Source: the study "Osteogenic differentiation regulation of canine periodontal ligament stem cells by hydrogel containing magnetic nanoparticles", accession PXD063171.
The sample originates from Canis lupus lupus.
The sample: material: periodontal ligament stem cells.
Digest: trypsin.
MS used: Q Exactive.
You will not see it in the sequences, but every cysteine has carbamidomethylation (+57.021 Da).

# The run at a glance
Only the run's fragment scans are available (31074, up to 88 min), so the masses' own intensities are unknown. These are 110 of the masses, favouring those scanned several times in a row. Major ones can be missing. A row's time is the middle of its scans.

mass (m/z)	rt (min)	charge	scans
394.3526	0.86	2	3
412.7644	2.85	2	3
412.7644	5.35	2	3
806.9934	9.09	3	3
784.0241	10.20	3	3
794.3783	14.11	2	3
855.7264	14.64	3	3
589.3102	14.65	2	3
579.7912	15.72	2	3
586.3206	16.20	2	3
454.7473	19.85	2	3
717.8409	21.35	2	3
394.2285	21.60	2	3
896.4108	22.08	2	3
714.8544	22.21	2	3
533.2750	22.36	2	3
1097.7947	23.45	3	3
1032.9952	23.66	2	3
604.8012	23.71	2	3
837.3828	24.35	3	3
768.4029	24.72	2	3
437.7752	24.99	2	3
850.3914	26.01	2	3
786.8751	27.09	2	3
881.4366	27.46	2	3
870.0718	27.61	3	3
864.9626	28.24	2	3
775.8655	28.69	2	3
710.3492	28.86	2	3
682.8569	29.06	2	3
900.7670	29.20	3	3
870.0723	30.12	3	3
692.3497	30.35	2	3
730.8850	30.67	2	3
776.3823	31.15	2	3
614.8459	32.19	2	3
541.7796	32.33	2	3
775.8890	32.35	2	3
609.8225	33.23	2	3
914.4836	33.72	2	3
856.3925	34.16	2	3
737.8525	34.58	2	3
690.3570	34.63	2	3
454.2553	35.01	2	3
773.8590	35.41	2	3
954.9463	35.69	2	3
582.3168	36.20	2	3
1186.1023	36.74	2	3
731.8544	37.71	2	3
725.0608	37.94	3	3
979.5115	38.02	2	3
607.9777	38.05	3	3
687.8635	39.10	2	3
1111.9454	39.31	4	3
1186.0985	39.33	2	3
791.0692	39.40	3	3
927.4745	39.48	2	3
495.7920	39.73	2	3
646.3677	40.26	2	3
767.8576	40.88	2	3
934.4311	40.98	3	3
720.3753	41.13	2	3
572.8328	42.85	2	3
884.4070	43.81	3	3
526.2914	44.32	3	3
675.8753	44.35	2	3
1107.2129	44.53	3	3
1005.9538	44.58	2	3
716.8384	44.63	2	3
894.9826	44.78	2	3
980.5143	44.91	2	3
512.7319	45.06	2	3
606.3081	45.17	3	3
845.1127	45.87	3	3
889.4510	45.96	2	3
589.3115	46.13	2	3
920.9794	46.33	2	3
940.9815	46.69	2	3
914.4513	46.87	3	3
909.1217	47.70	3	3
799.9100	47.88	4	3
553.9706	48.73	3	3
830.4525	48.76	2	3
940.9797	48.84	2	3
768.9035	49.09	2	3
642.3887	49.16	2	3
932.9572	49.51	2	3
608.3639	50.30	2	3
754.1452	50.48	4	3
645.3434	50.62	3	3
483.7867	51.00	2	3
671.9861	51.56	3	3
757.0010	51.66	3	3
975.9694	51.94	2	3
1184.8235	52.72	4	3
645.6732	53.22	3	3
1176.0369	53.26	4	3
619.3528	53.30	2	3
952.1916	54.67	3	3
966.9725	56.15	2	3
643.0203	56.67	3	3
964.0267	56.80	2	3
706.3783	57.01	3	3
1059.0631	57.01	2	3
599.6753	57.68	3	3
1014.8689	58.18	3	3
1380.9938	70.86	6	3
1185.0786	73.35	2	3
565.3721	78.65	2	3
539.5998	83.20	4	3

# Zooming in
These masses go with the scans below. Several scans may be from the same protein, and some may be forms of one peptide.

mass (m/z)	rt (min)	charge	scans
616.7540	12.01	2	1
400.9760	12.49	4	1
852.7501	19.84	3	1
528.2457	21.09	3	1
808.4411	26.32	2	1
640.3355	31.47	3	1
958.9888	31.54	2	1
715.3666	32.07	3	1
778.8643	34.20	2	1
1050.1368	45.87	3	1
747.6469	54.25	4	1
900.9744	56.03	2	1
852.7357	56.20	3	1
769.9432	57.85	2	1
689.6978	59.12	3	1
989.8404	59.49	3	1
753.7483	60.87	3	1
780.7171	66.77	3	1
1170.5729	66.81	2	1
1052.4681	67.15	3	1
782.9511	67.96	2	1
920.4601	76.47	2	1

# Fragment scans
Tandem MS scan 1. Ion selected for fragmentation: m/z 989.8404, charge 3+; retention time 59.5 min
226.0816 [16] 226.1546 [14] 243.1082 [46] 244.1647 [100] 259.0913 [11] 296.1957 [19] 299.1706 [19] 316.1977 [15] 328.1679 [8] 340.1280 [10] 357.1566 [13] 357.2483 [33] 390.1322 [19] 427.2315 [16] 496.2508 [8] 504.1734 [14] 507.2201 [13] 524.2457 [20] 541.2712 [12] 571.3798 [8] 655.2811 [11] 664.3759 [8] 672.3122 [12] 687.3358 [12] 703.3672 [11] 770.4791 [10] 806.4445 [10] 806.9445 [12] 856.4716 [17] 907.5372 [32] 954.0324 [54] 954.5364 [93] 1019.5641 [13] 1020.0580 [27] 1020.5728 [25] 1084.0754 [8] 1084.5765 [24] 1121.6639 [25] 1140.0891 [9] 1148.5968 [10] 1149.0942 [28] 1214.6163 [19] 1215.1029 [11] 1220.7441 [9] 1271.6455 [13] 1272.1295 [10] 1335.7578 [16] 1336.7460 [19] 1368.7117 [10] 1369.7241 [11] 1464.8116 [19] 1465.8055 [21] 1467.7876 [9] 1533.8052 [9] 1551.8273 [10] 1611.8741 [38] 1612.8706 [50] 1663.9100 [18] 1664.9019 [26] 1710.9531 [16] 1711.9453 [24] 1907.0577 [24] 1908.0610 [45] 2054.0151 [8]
Best match: ALNQNMEEMPVVFEDVTLHQATILPK
Assignment confidence: 99%
Interpreted peaks: 226.1546 -> y2-H2O, 243.1082 -> int. NQ, 244.1647 -> y2, 259.0913 -> int. EE, 296.1957 -> int. PVV, 299.1706 -> b3, 328.1679 -> int. MPV, 357.2483 -> y3, 390.1322 -> int. MEE, 427.2315 -> b4, 504.1734 -> int. NMEE, 524.2457 -> b5-NH3, 541.2712 -> b5, 571.3798 -> y5, 655.2811 -> b6-NH3, 672.3122 -> b6, 687.3358 -> int. PVVFED, 770.4791 -> y7, 806.4445 -> y14(2+), 806.9445 -> y14(2+)+i, 907.5372 -> y8, 954.0324 -> y17(2+), 954.5364 -> y17(2+)+i, 1019.5641 -> y18(2+), 1020.0580 -> y18(2+)+i, 1084.0754 -> y19(2+), 1121.6639 -> y10, 1140.0891 -> y20-NH3(2+), 1148.5968 -> y20(2+), 1220.7441 -> y11, 1335.7578 -> y12, 1464.8116 -> y13, 1465.8055 -> y13+i, 1611.8741 -> y14, 1612.8706 -> y14+i, 1710.9531 -> y15, 1711.9453 -> y15+i, 1907.0577 -> y17, 1908.0610 -> y17+i

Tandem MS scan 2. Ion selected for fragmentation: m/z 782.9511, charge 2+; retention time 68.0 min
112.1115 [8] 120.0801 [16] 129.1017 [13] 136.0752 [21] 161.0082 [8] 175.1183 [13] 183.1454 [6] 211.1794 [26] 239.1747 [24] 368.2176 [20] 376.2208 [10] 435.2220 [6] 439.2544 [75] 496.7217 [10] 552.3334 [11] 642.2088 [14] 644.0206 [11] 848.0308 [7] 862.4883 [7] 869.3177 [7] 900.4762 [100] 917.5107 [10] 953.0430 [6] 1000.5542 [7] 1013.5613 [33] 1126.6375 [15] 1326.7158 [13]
Best match: [Delta:H(2)C(2)]-VLEALLPLGSLEER
Assignment confidence: 35%
Interpreted peaks: 175.1183 -> y1, 211.1794 -> a2, 239.1747 -> b2, 368.2176 -> b3, 439.2544 -> b4, 552.3334 -> b5, 900.4762 -> y8, 1013.5613 -> y9, 1126.6375 -> y10, 1326.7158 -> y12

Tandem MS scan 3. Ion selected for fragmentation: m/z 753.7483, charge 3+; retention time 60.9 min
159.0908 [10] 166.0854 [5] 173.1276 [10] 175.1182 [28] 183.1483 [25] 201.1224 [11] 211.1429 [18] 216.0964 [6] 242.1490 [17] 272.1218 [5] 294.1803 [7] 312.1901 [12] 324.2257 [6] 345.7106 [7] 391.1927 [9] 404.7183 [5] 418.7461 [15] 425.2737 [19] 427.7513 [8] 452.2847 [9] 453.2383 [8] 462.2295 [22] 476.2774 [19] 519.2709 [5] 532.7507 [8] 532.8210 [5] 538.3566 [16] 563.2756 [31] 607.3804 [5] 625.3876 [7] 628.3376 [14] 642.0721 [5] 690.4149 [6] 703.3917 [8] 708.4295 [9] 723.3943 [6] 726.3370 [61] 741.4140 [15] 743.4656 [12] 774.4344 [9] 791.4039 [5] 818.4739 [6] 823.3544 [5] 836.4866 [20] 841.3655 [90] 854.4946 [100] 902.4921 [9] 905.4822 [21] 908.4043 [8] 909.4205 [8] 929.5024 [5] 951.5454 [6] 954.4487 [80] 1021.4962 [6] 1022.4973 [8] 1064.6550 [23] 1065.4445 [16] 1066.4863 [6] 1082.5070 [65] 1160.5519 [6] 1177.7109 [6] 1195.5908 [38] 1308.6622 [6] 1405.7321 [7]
Best match: IPTLLSTQPLLQLDYTATDR
Assignment confidence: 98%
Interpreted peaks: 173.1276 -> int. LS-CO, 175.1182 -> y1, 183.1483 -> a2, 201.1224 -> int. LS, 211.1429 -> b2, 242.1490 -> int. LQ, 294.1803 -> b3-H2O, 312.1901 -> b3, 324.2257 -> int. PLL, 391.1927 -> y3, 425.2737 -> b4, 452.2847 -> int. QPLL, 462.2295 -> y4, 532.7507 -> y9-H2O(2+), 538.3566 -> b5, 563.2756 -> y5, 607.3804 -> b6-H2O, 625.3876 -> b6, 708.4295 -> b7-H2O, 726.3370 -> y6, 823.3544 -> y7-H2O, 836.4866 -> b8-H2O, 841.3655 -> y7, 854.4946 -> b8, 951.5454 -> b9, 954.4487 -> y8, 1082.5070 -> y9, 1177.7109 -> b11, 1195.5908 -> y10, 1308.6622 -> y11, 1405.7321 -> y12

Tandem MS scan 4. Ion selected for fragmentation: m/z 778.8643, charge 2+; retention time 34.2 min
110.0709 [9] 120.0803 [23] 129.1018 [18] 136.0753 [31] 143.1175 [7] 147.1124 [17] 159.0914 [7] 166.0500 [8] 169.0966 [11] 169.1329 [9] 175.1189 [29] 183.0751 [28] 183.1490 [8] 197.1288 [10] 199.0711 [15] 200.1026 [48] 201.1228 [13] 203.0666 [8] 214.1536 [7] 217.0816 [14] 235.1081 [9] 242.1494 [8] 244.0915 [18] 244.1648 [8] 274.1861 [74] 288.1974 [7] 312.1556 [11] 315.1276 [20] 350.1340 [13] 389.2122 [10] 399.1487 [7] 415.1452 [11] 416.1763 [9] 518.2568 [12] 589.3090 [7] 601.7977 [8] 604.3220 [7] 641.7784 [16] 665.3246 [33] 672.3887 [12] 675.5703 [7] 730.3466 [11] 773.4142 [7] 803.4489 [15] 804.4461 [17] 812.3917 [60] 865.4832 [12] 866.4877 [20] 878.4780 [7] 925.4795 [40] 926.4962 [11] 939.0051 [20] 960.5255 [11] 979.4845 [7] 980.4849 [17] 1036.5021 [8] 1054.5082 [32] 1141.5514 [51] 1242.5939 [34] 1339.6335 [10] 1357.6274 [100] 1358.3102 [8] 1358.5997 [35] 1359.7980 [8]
Best match: AQDTSELFFEDVR
Assignment confidence: 99%
Interpreted peaks: 120.0803 -> imm F, 175.1189 -> y1, 183.0751 -> b2-NH3, 199.0711 -> int. DT-H2O, 200.1026 -> b2, 217.0816 -> int. DT, 244.0915 -> int. QD, 274.1861 -> y2, 315.1276 -> b3, 389.2122 -> y3, 399.1487 -> b4-NH3, 416.1763 -> b4, 518.2568 -> y4, 665.3246 -> y5, 812.3917 -> y6, 925.4795 -> y7, 1036.5021 -> y8-H2O, 1054.5082 -> y8, 1141.5514 -> y9, 1242.5939 -> y10, 1357.6274 -> y11

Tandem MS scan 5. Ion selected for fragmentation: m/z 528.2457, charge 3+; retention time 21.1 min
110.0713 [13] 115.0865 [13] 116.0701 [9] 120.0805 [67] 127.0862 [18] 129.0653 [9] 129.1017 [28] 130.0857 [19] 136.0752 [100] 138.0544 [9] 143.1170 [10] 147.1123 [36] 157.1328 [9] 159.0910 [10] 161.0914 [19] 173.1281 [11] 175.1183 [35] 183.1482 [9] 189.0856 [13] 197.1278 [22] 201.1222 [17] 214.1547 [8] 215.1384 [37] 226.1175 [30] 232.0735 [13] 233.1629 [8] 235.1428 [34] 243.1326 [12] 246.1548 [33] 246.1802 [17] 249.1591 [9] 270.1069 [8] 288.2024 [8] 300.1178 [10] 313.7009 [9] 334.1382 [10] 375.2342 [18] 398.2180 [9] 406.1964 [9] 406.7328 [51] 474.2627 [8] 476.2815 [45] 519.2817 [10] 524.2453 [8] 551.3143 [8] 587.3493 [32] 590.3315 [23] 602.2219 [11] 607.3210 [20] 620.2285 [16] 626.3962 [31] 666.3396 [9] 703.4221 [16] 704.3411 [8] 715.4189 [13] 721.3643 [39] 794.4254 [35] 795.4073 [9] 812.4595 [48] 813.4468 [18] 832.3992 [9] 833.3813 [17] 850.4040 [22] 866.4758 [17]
Best match: ACTDTALENMTSLR
Assignment confidence: 99%
Interpreted peaks: 175.1183 -> y1, 232.0735 -> b2, 288.2024 -> y2, 375.2342 -> y3, 476.2815 -> y4, 602.2219 -> b6-H2O, 607.3210 -> y5, 620.2285 -> b6, 704.3411 -> y6-NH3, 721.3643 -> y6, 832.3992 -> y7-H2O, 833.3813 -> y7-NH3, 850.4040 -> y7

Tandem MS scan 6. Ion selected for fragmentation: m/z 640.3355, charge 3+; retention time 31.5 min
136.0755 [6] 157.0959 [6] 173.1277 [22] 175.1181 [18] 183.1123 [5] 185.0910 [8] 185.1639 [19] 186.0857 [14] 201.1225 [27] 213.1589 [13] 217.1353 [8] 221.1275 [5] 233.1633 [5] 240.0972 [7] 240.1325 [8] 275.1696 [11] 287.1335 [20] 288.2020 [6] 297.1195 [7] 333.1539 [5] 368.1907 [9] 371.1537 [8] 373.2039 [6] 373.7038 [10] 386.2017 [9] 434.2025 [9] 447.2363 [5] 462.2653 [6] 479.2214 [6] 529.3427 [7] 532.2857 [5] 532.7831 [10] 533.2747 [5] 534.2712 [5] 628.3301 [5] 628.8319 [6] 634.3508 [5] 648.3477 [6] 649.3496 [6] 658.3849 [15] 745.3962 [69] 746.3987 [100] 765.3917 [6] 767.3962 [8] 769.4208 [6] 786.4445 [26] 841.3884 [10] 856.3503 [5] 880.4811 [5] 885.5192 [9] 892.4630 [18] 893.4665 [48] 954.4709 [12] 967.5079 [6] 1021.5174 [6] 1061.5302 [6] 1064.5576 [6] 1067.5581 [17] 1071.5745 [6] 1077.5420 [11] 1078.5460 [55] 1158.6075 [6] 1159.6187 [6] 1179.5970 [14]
Best match: EQGVTFPSGEVQEQLIR via the M+2 peak
Assignment confidence: 90%
Interpreted peaks: 175.1181 -> y1, 240.0972 -> b2-H2O, 287.1335 -> a3, 288.2020 -> y2, 297.1195 -> b3-H2O, 529.3427 -> y4, 628.3301 -> y11(2+), 628.8319 -> y11(2+)+i, 658.3849 -> y5, 769.4208 -> y6-NH3, 786.4445 -> y6, 885.5192 -> y7, 1071.5745 -> y9, 1158.6075 -> y10, 1159.6187 -> y10+i

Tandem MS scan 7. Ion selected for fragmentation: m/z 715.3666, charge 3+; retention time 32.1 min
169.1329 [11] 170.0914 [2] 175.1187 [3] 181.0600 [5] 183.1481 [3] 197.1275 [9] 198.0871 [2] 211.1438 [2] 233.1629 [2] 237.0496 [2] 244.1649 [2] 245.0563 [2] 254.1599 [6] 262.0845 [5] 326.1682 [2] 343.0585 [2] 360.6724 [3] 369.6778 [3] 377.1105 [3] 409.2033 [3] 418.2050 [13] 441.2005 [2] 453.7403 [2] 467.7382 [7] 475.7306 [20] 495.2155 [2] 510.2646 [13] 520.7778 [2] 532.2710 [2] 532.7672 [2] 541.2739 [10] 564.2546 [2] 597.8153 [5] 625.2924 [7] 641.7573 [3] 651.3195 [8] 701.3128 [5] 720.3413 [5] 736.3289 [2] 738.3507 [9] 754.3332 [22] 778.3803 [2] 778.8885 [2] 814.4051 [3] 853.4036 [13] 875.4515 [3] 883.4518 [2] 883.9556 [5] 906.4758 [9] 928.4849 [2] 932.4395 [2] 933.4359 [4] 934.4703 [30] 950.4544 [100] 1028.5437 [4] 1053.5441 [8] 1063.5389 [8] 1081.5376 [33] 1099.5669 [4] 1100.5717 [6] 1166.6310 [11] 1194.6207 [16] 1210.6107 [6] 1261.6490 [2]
Best match: RPGPQDSPVFLPVEDTSFR
Assignment confidence: 99%
Interpreted peaks: 169.1329 -> int. PV-CO, 175.1187 -> y1, 183.1481 -> int. LP-CO, 197.1275 -> int. PV, 211.1438 -> int. LP, 254.1599 -> b2, 326.1682 -> int. PVE, 360.6724 -> b7-H2O(2+), 369.6778 -> b7(2+), 409.2033 -> b8-H2O(2+), 418.2050 -> b8(2+), 467.7382 -> b9(2+), 475.7306 -> y8(2+), 495.2155 -> int. PGPQD, 510.2646 -> y4, 532.2710 -> y9(2+), 541.2739 -> b10(2+), 597.8153 -> b11(2+), 625.2924 -> y5, 651.3195 -> b6, 720.3413 -> b7-H2O, 736.3289 -> y6-H2O, 738.3507 -> b7, 754.3332 -> y6, 853.4036 -> y7, 906.4758 -> a9, 932.4395 -> y8-H2O, 933.4359 -> y8-NH3, 934.4703 -> b9, 950.4544 -> y8, 1053.5441 -> a10, 1063.5389 -> y9, 1081.5376 -> b10, 1166.6310 -> a11, 1194.6207 -> b11, 1210.6107 -> y10

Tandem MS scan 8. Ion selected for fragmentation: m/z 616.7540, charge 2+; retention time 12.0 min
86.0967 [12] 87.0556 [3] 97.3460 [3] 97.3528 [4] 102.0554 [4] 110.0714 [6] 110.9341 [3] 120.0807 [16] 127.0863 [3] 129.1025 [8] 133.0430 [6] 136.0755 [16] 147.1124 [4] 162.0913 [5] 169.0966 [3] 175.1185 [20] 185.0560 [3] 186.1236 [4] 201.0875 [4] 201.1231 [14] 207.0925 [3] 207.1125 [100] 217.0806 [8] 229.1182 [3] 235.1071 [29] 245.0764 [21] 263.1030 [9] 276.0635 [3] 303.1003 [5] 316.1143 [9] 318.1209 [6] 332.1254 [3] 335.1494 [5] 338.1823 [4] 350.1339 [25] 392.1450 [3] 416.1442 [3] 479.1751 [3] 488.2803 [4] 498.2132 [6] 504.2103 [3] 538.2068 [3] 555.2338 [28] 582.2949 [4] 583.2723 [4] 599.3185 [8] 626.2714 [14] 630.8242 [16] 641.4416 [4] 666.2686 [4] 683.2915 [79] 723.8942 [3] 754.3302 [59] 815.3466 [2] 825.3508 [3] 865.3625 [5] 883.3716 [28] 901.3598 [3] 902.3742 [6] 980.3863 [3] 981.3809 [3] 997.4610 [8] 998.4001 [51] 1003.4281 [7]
Best match: SFDEAGAGYCR
Assignment confidence: 99%
Interpreted peaks: 102.0554 -> imm E, 120.0807 -> imm F, 133.0430 -> imm C(cam), 136.0755 -> imm Y, 175.1185 -> y1, 201.0875 -> int. EA, 207.1125 -> a2, 217.0806 -> int. DE-CO, 235.1071 -> b2, 245.0764 -> int. DE, 263.1030 -> int. FD, 316.1143 -> int. DEA, 318.1209 -> y2-NH3, 332.1254 -> b3-H2O, 335.1494 -> y2, 350.1339 -> b3, 392.1450 -> int. FDE, 479.1751 -> b4, 498.2132 -> y3, 538.2068 -> y4-NH3, 555.2338 -> y4, 626.2714 -> y5, 666.2686 -> y6-NH3, 683.2915 -> y6, 754.3302 -> y7, 865.3625 -> y8-H2O, 883.3716 -> y8, 980.3863 -> y9-H2O, 981.3809 -> y9-NH3, 998.4001 -> y9

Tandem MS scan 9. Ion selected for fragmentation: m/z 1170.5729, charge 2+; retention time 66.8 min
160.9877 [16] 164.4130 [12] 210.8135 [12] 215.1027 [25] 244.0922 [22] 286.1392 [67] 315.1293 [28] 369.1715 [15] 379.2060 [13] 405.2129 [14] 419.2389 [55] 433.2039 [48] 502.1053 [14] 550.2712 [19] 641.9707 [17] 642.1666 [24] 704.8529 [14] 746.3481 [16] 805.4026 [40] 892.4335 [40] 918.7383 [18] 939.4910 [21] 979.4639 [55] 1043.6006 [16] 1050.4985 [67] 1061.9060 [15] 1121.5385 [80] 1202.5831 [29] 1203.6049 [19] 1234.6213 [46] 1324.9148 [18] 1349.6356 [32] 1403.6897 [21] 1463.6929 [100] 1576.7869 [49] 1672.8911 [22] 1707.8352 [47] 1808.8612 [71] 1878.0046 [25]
Best match: DVAFVTMLNDIAASSPSAMPFR
Assignment confidence: 99%
Interpreted peaks: 215.1027 -> b2, 286.1392 -> b3, 405.2129 -> a4, 419.2389 -> y3, 433.2039 -> b4, 746.3481 -> b7-H2O, 805.4026 -> y7, 892.4335 -> y8, 979.4639 -> y9, 1050.4985 -> y10, 1121.5385 -> y11, 1202.5831 -> b11-NH3, 1234.6213 -> y12, 1349.6356 -> y13, 1463.6929 -> y14, 1576.7869 -> y15, 1707.8352 -> y16, 1808.8612 -> y17

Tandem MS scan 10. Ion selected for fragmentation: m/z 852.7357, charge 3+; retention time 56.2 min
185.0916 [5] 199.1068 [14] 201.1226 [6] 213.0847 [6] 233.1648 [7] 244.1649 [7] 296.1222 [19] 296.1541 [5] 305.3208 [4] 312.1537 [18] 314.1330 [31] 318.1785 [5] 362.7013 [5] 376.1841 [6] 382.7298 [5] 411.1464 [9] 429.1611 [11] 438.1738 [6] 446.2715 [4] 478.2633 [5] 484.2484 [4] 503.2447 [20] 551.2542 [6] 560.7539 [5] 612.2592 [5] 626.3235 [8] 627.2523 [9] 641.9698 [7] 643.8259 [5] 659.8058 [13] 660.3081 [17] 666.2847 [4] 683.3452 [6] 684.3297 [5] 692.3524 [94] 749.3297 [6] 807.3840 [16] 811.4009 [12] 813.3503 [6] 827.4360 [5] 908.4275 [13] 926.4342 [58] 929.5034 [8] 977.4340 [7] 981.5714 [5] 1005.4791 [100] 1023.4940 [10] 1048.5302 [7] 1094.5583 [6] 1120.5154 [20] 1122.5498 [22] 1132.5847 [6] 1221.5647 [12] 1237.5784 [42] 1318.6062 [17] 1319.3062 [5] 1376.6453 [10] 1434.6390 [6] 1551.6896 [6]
Best match: LFDLHGGADPVDPTDPTDPMAAFR via the M+1 peak
Assignment confidence: 99%
Interpreted peaks: 185.0916 -> int. DP-CO, 199.1068 -> int. PT, 213.0847 -> int. DP, 233.1648 -> a2, 296.1222 -> int. DPT-H2O, 312.1537 -> int. DPV, 314.1330 -> int. DPT, 376.1841 -> b3, 429.1611 -> int. DPTD, 503.2447 -> y9(2+), 560.7539 -> y10(2+), 626.3235 -> b5, 659.8058 -> y12(2+), 660.3081 -> y12(2+)+i, 683.3452 -> b6, 692.3524 -> y6, 807.3840 -> y7, 811.4009 -> b8, 908.4275 -> y8, 926.4342 -> b9, 1005.4791 -> y9, 1023.4940 -> b10, 1094.5583 -> a11, 1120.5154 -> y10, 1122.5498 -> b11, 1221.5647 -> y11, 1237.5784 -> b12, 1318.6062 -> y12

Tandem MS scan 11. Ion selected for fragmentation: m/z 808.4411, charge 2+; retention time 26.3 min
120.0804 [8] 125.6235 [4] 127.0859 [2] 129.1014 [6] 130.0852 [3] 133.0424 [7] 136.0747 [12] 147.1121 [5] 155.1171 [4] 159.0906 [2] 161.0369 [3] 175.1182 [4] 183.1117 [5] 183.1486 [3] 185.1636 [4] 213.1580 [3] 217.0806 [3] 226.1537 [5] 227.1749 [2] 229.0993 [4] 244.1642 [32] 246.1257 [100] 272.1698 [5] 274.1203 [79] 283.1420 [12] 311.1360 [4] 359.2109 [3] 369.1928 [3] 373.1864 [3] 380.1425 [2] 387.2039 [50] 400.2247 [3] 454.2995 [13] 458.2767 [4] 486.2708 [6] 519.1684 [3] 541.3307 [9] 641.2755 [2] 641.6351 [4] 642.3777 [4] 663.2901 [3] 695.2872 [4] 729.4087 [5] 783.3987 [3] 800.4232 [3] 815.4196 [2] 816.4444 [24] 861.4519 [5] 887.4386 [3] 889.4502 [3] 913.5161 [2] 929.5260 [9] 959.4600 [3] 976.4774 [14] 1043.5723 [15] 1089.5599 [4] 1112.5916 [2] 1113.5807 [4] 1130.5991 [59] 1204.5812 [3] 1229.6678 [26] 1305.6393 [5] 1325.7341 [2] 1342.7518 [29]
Best match: CILVSNLSSTSPIPK
Assignment confidence: 99%
Interpreted peaks: 129.1014 -> y1-H2O, 130.0852 -> y1-NH3, 133.0424 -> a1, 147.1121 -> y1, 185.1636 -> int. LV-CO, 213.1580 -> int. LV, 226.1537 -> y2-H2O, 227.1749 -> int. IL, 244.1642 -> y2, 246.1257 -> a2, 274.1203 -> b2, 359.2109 -> a3, 369.1928 -> b3-H2O, 387.2039 -> b3, 454.2995 -> y4, 458.2767 -> a4, 486.2708 -> b4, 541.3307 -> y5, 642.3777 -> y6, 729.4087 -> y7, 783.3987 -> b7-NH3, 800.4232 -> b7, 816.4444 -> y8, 929.5260 -> y9, 1043.5723 -> y10, 1112.5916 -> y11-H2O, 1113.5807 -> y11-NH3, 1130.5991 -> y11, 1229.6678 -> y12, 1325.7341 -> y13-NH3, 1342.7518 -> y13

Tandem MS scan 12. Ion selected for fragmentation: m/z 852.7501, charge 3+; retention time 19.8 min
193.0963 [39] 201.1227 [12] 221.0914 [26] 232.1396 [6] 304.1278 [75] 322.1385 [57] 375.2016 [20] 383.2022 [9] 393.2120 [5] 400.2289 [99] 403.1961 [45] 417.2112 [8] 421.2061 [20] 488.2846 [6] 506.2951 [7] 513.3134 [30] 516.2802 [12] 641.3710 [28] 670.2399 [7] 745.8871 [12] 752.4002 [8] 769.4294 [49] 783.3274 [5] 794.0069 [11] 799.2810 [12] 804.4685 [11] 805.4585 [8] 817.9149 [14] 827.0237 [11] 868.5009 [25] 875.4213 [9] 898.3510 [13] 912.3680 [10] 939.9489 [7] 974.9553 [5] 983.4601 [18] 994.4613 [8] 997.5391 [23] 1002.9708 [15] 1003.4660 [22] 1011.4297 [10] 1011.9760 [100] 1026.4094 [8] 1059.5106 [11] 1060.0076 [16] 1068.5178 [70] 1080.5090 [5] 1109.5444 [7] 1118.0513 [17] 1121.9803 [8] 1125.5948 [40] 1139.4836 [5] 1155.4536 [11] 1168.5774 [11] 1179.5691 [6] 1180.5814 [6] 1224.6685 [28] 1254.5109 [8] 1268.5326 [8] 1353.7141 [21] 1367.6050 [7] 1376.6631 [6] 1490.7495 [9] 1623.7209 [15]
Best match: GYTVLGSEDGSHEVQEVQQLPAGR
Assignment confidence: 99%
Interpreted peaks: 193.0963 -> a2, 201.1227 -> int. TV, 221.0914 -> b2, 232.1396 -> y2, 304.1278 -> b3-H2O, 322.1385 -> b3, 383.2022 -> y4-NH3, 393.2120 -> a4, 400.2289 -> y4, 403.1961 -> b4-H2O, 421.2061 -> b4, 513.3134 -> y5, 516.2802 -> b5-H2O, 641.3710 -> y6, 745.8871 -> y13(2+), 752.4002 -> y7-NH3, 769.4294 -> y7, 817.9149 -> y15(2+), 868.5009 -> y8, 875.4213 -> y16(2+), 939.9489 -> y17(2+), 974.9553 -> y18-NH3(2+), 983.4601 -> y18(2+), 997.5391 -> y9, 1002.9708 -> y19-H2O(2+), 1003.4660 -> y19-NH3(2+), 1011.9760 -> y19(2+), 1059.5106 -> y20-H2O(2+), 1060.0076 -> y20-NH3(2+), 1068.5178 -> y20(2+), 1109.5444 -> y21-NH3(2+), 1118.0513 -> y21(2+), 1125.5948 -> y10, 1168.5774 -> y22(2+), 1224.6685 -> y11, 1353.7141 -> y12

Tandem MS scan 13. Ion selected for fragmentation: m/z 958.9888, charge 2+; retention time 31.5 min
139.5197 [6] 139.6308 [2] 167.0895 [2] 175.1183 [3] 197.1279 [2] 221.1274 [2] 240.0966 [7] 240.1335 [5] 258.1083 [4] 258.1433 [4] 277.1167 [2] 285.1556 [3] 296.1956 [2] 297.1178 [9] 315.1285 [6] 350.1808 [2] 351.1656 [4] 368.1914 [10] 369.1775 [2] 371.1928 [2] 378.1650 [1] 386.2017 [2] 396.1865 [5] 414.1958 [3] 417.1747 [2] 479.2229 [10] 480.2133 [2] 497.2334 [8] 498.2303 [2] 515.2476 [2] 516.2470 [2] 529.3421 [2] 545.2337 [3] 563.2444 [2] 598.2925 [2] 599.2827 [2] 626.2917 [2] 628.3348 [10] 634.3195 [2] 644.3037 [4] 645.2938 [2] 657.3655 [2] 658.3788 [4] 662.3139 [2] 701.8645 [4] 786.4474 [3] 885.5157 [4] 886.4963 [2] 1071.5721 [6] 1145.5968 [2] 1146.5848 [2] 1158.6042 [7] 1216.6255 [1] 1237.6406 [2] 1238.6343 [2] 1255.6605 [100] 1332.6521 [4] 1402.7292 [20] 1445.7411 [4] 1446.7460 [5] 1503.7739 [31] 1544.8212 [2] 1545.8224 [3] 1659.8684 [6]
Best match: EQGVTFPSGEVQEQLIR
Assignment confidence: 99%
Interpreted peaks: 175.1183 -> y1, 240.0966 -> b2-H2O, 240.1335 -> int. GVT-H2O, 258.1083 -> b2, 258.1433 -> int. GVT, 285.1556 -> int. QGV, 297.1178 -> b3-H2O, 315.1285 -> b3, 371.1928 -> int. EQL, 386.2017 -> a4, 396.1865 -> b4-H2O, 414.1958 -> b4, 497.2334 -> b5-H2O, 515.2476 -> b5, 529.3421 -> y4, 628.3348 -> y11(2+), 634.3195 -> a6, 644.3037 -> b6-H2O, 645.2938 -> b6-NH3, 658.3788 -> y5, 662.3139 -> b6, 701.8645 -> y12(2+), 786.4474 -> y6, 885.5157 -> y7, 1071.5721 -> y9, 1158.6042 -> y10, 1237.6406 -> y11-H2O, 1238.6343 -> y11-NH3, 1255.6605 -> y11, 1402.7292 -> y12, 1503.7739 -> y13, 1659.8684 -> y15

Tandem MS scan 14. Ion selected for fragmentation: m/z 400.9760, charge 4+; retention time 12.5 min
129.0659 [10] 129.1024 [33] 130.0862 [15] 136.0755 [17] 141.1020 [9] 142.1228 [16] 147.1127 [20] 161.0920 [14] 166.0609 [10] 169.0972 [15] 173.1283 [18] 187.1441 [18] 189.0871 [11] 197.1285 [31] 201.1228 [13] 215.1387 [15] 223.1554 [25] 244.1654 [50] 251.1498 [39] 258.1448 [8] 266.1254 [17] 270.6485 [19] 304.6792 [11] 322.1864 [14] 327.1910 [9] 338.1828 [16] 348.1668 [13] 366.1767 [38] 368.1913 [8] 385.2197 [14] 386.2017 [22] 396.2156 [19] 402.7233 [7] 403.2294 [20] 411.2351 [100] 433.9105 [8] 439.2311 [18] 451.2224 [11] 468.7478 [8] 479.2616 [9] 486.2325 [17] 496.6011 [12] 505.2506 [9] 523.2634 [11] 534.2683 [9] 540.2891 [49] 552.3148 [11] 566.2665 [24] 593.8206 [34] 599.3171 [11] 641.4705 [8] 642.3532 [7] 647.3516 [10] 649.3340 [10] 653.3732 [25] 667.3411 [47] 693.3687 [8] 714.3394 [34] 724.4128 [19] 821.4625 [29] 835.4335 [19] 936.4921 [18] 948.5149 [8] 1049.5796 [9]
Best match: ITSIHIDPALHQQK
Assignment confidence: 99%
Interpreted peaks: 129.1024 -> y1-H2O, 130.0862 -> y1-NH3, 141.1020 -> int. PA-CO, 147.1127 -> y1, 161.0920 -> int. TS-CO, 169.0972 -> int. PA, 173.1283 -> int. SI-CO, 187.1441 -> a2, 189.0871 -> int. TS, 197.1285 -> b2-H2O, 201.1228 -> int. SI, 215.1387 -> b2, 223.1554 -> int. IH-CO, 251.1498 -> int. IH, 258.1448 -> y2-NH3, 266.1254 -> int. HQ, 270.6485 -> y4(2+), 322.1864 -> int. ALH, 327.1910 -> y5(2+), 338.1828 -> int. SIH, 366.1767 -> int. HID, 385.2197 -> y3-H2O, 386.2017 -> y3-NH3, 396.2156 -> y10(3+), 402.7233 -> y7-NH3(2+), 403.2294 -> y3, 411.2351 -> y7(2+), 433.9105 -> y11(3+), 439.2311 -> int. TSIH, 468.7478 -> y8(2+), 479.2616 -> int. IHID, 496.6011 -> y13(3+), 523.2634 -> y4-NH3, 540.2891 -> y4, 552.3148 -> b5, 593.8206 -> y10(2+), 653.3732 -> y5, 724.4128 -> y6, 821.4625 -> y7, 936.4921 -> y8, 948.5149 -> b9, 1049.5796 -> y9

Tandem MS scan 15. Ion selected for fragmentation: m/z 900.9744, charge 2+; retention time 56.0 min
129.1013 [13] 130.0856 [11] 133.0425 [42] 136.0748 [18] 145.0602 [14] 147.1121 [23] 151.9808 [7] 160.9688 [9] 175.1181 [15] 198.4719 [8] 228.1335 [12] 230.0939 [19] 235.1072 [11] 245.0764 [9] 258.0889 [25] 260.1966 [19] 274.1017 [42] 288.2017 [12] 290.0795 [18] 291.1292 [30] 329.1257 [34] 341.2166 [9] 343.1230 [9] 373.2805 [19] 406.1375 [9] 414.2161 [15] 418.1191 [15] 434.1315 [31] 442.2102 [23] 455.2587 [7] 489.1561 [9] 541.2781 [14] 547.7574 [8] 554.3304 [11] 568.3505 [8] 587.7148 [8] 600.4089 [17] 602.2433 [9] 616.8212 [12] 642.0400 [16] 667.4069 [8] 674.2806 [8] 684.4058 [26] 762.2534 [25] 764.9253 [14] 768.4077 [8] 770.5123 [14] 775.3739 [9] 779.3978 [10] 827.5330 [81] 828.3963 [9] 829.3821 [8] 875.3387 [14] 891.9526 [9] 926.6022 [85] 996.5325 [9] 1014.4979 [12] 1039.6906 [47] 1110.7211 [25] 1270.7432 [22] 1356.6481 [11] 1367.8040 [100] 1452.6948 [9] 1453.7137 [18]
Best match: SGECPCAIVGGINILLK
Assignment confidence: 99%
Interpreted peaks: 129.1013 -> y1-H2O, 130.0856 -> y1-NH3, 133.0425 -> imm C(cam), 145.0602 -> b2, 147.1121 -> y1, 228.1335 -> int. IN, 230.0939 -> int. CP-CO, 258.0889 -> int. CP, 260.1966 -> y2, 274.1017 -> b3, 290.0795 -> int. EC, 329.1257 -> int. PCA, 341.2166 -> int. INI, 373.2805 -> y3, 406.1375 -> a4, 418.1191 -> int. CPC, 434.1315 -> b4, 442.2102 -> int. PCAI, 489.1561 -> int. CPCA, 541.2781 -> int. PCAIV, 600.4089 -> y5, 684.4058 -> y13(2+), 762.2534 -> b7, 770.5123 -> y7, 827.5330 -> y8, 875.3387 -> b8, 926.6022 -> y9, 1039.6906 -> y10, 1110.7211 -> y11, 1270.7432 -> y12, 1367.8040 -> y13

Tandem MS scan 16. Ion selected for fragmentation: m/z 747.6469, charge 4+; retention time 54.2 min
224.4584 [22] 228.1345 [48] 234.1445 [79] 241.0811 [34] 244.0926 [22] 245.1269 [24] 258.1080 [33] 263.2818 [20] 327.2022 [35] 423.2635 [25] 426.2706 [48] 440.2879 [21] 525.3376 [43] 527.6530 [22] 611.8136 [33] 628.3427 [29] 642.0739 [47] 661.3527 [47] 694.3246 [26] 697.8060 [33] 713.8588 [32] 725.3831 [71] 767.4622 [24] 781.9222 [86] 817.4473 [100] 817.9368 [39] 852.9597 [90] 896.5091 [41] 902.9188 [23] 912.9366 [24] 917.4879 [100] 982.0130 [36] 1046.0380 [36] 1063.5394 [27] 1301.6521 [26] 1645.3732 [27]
Best match: VVVQVLEEEQEAALQVTRPTMMTAVSK via the M+1 peak
Assignment confidence: 90%
Interpreted peaks: 228.1345 -> int. VQ, 234.1445 -> y2, 258.1080 -> int. EQ, 327.2022 -> int. VVQ, 426.2706 -> b4, 440.2879 -> int. VQVL, 525.3376 -> b5, 611.8136 -> y11(2+), 661.3527 -> y12(2+), 725.3831 -> y13(2+), 767.4622 -> b7, 781.9222 -> y14(2+), 817.4473 -> y15(2+), 852.9597 -> y16(2+), 896.5091 -> b8, 917.4879 -> y17(2+), 1046.0380 -> y19(2+)

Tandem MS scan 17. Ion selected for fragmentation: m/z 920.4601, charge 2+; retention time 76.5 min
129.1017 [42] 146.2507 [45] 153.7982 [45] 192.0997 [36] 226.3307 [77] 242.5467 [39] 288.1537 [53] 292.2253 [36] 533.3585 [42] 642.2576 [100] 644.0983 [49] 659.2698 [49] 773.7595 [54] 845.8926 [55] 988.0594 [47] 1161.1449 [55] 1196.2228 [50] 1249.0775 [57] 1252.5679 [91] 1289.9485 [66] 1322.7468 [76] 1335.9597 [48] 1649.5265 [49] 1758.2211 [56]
Best match: no peptide assigned

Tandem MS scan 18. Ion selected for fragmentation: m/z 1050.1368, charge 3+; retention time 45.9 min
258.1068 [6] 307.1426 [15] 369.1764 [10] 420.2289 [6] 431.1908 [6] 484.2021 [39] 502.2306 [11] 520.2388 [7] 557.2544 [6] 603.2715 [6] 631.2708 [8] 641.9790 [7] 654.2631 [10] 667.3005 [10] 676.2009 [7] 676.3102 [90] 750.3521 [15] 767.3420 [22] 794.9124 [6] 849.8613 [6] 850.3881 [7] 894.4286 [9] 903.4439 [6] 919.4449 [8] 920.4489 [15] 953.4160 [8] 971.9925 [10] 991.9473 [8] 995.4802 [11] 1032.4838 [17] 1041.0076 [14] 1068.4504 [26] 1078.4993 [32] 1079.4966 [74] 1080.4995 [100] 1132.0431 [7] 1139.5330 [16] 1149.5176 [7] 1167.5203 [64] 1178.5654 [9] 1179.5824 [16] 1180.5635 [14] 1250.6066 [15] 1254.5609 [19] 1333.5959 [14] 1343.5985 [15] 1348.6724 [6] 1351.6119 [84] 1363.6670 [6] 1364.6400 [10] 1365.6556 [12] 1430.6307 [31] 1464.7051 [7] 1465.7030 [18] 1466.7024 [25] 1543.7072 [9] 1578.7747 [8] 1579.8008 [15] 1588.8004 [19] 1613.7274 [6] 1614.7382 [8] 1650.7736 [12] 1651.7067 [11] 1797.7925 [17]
Best match: WDHSQIWDVPAAEDFPN[Deamidated]GSTGSSAATICK
Assignment confidence: 90%
Interpreted peaks: 307.1426 -> y2, 369.1764 -> int. PAAE, 420.2289 -> y3, 484.2021 -> int. PAAED, 631.2708 -> int. PAAEDF, 654.2631 -> b5, 667.3005 -> y14-H2O(2+), 676.3102 -> y14(2+), 767.3420 -> b6, 894.4286 -> y9, 953.4160 -> b7, 995.4802 -> y10, 1068.4504 -> b8, 1139.5330 -> y12, 1149.5176 -> b9-H2O, 1167.5203 -> b9, 1254.5609 -> y13, 1333.5959 -> y14-H2O, 1351.6119 -> y14, 1797.7925 -> b15

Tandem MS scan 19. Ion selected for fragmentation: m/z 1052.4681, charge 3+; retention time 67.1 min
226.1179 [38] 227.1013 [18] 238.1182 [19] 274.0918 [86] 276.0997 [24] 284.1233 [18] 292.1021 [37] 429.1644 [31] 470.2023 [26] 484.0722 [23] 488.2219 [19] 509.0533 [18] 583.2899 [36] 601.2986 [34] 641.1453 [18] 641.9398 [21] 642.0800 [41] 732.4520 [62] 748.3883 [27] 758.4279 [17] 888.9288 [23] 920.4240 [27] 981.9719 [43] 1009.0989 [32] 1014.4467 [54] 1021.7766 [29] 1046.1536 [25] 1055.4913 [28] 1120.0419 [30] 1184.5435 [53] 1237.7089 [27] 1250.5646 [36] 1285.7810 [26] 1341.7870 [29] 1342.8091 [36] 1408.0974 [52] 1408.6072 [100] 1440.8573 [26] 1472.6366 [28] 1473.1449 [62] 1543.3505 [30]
Best match: LPESDN[Deamidated]MEEFWANLIGSVDMVTDDDRR
Assignment confidence: 85%
Interpreted peaks: 888.9288 -> y16(2+), 981.9719 -> y17(2+), 1055.4913 -> y18(2+), 1120.0419 -> y19(2+), 1184.5435 -> y20(2+), 1408.6072 -> y24(2+), 1473.1449 -> y25(2+)

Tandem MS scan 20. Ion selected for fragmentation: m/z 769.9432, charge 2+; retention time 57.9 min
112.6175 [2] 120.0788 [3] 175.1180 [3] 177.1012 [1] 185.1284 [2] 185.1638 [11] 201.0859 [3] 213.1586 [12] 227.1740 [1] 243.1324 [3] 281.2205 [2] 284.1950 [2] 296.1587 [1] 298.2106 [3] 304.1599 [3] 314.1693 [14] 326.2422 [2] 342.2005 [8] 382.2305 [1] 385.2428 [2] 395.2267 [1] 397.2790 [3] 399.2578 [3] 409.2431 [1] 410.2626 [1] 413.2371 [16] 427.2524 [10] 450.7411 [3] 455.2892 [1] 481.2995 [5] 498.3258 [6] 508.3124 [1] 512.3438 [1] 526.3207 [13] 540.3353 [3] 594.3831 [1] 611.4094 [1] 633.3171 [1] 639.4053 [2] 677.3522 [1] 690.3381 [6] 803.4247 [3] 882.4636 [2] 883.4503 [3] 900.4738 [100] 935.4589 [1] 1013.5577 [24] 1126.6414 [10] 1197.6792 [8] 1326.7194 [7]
Best match: VLEALLPLGSLEER
Assignment confidence: 99%
Interpreted peaks: 175.1180 -> y1, 185.1284 -> int. AL, 185.1638 -> a2, 201.0859 -> int. EA, 213.1586 -> b2, 227.1740 -> int. LL, 243.1324 -> int. LE, 296.1587 -> int. LEA-H2O, 298.2106 -> int. ALL, 304.1599 -> y2, 314.1693 -> int. LEA, 342.2005 -> b3, 385.2428 -> a4, 395.2267 -> b4-H2O, 413.2371 -> b4, 427.2524 -> int. LEAL, 450.7411 -> y8(2+), 498.3258 -> a5, 508.3124 -> b5-H2O, 526.3207 -> b5, 611.4094 -> a6, 633.3171 -> y5, 639.4053 -> b6, 690.3381 -> y6, 803.4247 -> y7, 882.4636 -> y8-H2O, 883.4503 -> y8-NH3, 900.4738 -> y8, 1013.5577 -> y9, 1126.6414 -> y10, 1197.6792 -> y11, 1326.7194 -> y12

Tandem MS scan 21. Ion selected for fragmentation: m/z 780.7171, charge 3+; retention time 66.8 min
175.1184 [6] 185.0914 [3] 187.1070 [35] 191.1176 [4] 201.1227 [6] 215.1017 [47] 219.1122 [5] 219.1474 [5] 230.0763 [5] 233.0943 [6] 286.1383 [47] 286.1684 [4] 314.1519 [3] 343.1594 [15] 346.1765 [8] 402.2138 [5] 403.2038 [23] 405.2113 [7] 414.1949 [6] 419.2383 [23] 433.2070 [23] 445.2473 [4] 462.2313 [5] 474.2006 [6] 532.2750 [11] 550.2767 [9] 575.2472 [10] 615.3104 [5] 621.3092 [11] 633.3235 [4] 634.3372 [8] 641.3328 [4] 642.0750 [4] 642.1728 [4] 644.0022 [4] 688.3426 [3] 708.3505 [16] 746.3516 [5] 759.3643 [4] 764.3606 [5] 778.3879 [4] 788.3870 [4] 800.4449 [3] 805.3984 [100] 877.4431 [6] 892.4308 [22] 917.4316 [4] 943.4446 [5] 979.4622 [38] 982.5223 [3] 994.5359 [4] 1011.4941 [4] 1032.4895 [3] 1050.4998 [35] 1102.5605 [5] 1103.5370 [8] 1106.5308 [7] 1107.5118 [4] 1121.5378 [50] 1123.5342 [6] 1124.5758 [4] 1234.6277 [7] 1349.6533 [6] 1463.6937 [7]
Same neutral mass as scan 9, at another charge and at about the same time. The peaks in common include that scan's y7, y8, y9, y10, y11, y12, y13 and y14.
Best match: DVAFVTMLNDIAASSPSAMPFR
Assignment confidence: 99%
Interpreted peaks: 175.1184 -> y1, 185.0914 -> int. SP, 187.1070 -> a2, 191.1176 -> int. AF-CO, 201.1227 -> int. VT, 215.1017 -> b2, 219.1122 -> int. AF, 230.0763 -> int. ND, 233.0943 -> int. TM, 286.1383 -> b3, 343.1594 -> int. LND, 346.1765 -> int. TML, 402.2138 -> y3-NH3, 403.2038 -> y7(2+), 405.2113 -> a4, 414.1949 -> int. NDIA, 419.2383 -> y3, 433.2070 -> b4, 445.2473 -> int. VTML, 474.2006 -> int. MLND, 532.2750 -> b5, 550.2767 -> y4, 615.3104 -> b6-H2O, 621.3092 -> y5, 633.3235 -> b6, 708.3505 -> y6, 746.3516 -> b7-H2O, 764.3606 -> b7, 805.3984 -> y7, 877.4431 -> b8, 892.4308 -> y8, 979.4622 -> y9, 1032.4895 -> y10-H2O, 1050.4998 -> y10, 1103.5370 -> y11-H2O, 1121.5378 -> y11, 1234.6277 -> y12, 1349.6533 -> y13, 1463.6937 -> y14
Another precursor seems to contribute: LGAGYPLGPFELLDYVGLDTTK [z=3] - 462.2313 -> b5, 634.3372 -> y6, 1011.4941 -> y9, 1124.5758 -> y10

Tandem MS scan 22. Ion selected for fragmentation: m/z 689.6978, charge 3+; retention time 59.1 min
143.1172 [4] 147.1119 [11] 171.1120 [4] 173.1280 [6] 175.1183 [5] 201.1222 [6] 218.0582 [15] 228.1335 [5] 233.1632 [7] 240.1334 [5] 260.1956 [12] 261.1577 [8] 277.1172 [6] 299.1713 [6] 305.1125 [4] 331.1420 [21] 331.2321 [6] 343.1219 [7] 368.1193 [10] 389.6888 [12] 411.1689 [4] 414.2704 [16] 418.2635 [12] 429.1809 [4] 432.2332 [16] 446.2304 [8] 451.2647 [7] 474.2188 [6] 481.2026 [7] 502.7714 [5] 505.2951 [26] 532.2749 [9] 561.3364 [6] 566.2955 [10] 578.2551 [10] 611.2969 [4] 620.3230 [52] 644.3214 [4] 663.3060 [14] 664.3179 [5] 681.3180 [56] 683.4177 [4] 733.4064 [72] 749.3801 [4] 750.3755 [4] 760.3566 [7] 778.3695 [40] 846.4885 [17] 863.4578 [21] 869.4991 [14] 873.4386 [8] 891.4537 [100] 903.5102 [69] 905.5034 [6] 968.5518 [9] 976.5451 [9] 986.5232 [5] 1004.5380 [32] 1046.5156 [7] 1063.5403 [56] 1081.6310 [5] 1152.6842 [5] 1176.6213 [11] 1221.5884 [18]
Best match: SLLHDDPLLCGLLDSSALK
Assignment confidence: 99%
Interpreted peaks: 143.1172 -> int. GL-CO, 147.1119 -> y1, 171.1120 -> int. GL, 173.1280 -> a2, 201.1222 -> b2, 218.0582 -> int. CG, 260.1956 -> y2, 331.1420 -> int. LCG, 331.2321 -> y3, 368.1193 -> int. HDD, 389.6888 -> b7(2+), 418.2635 -> y4, 446.2304 -> b8(2+), 451.2647 -> b4, 481.2026 -> int. LHDD, 502.7714 -> b9(2+), 505.2951 -> y5, 532.2749 -> y10(2+), 566.2955 -> b5, 611.2969 -> b11(2+), 620.3230 -> y6, 663.3060 -> b6-H2O, 681.3180 -> b6, 733.4064 -> y7, 750.3755 -> a7, 760.3566 -> b7-H2O, 778.3695 -> b7, 846.4885 -> y8, 863.4578 -> a8, 873.4386 -> b8-H2O, 891.4537 -> b8, 903.5102 -> y9, 976.5451 -> a9, 986.5232 -> b9-H2O, 1004.5380 -> b9, 1046.5156 -> y10-NH3, 1063.5403 -> y10, 1176.6213 -> y11, 1221.5884 -> b11

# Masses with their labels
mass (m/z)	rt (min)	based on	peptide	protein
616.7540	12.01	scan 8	SFDEAGAGYCR	Fatty acid synthase (A0A8C0RN63)
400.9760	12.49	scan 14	ITSIHIDPALHQQK	Fatty acid synthase (A0A8C0RN63)
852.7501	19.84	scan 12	GYTVLGSEDGSHEVQEVQQLPAGR	Fatty acid synthase (A0A8C0RN63)
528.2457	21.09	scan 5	ACTDTALENMTSLR	Fatty acid synthase (A0A8C0RN63)
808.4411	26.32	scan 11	CILVSNLSSTSPIPK	Fatty acid synthase (A0A8C0RN63)
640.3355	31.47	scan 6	EQGVTFPSGEVQEQLIR via the M+2 peak	Fatty acid synthase (A0A8C0RN63)
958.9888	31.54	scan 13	EQGVTFPSGEVQEQLIR	Fatty acid synthase (A0A8C0RN63)
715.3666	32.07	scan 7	RPGPQDSPVFLPVEDTSFR	Fatty acid synthase (A0A8C0RN63)
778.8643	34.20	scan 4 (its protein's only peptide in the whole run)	AQDTSELFFEDVR	Long-chain specific acyl-CoA dehydrogenase, mitochondrial (A0A8C0SHH3) (rests on one peptide)
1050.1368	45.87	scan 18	WDHSQIWDVPAAEDFPN[Deamidated]GSTGSSAATICK	Fatty acid synthase (A0A8C0RN63)
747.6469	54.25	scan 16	VVVQVLEEEQEAALQVTRPTMMTAVSK via the M+1 peak	Fatty acid synthase (A0A8C0RN63)
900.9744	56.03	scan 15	SGECPCAIVGGINILLK	Fatty acid synthase (A0A8C0RN63)
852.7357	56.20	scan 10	LFDLHGGADPVDPTDPTDPMAAFR via the M+1 peak	Fatty acid synthase (A0A8C0RN63)
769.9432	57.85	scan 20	VLEALLPLGSLEER	Fatty acid synthase (A0A8C0RN63)
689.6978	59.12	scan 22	SLLHDDPLLCGLLDSSALK	Fatty acid synthase (A0A8C0RN63)
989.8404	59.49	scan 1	ALNQNMEEMPVVFEDVTLHQATILPK	Fatty acid synthase (A0A8C0RN63)
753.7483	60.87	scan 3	IPTLLSTQPLLQLDYTATDR	Fatty acid synthase (A0A8C0RN63)
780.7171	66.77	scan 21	DVAFVTMLNDIAASSPSAMPFR	Fatty acid synthase (A0A8C0RN63)
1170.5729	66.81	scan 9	DVAFVTMLNDIAASSPSAMPFR	Fatty acid synthase (A0A8C0RN63)
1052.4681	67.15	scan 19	LPESDN[Deamidated]MEEFWANLIGSVDMVTDDDRR	Fatty acid synthase (A0A8C0RN63)
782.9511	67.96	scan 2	[Delta:H(2)C(2)]-VLEALLPLGSLEER (only a guess)	Fatty acid synthase (A0A8C0RN63), if the peptide is right
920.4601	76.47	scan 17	unlabelled	-

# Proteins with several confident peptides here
- Scans 1, 3, 5, 6, 7, 8, 9, 10, 11, 12, 13, 14, 15, 16, 18, 19, 20, 21 and 22: 17 peptides of Fatty acid synthase (A0A8C0RN63). These scans cover residues 208-234, 372-388, 409-419, 453-469, 642-687, 1034-1062, 1101-1126, 1167-1190, 1258-1271, 1413-1445, 1462-1481, 1618-1636, 1683-1697, 2064-2090 and 2597-2610 of its 2725 residues. Scan 2 may belong here too.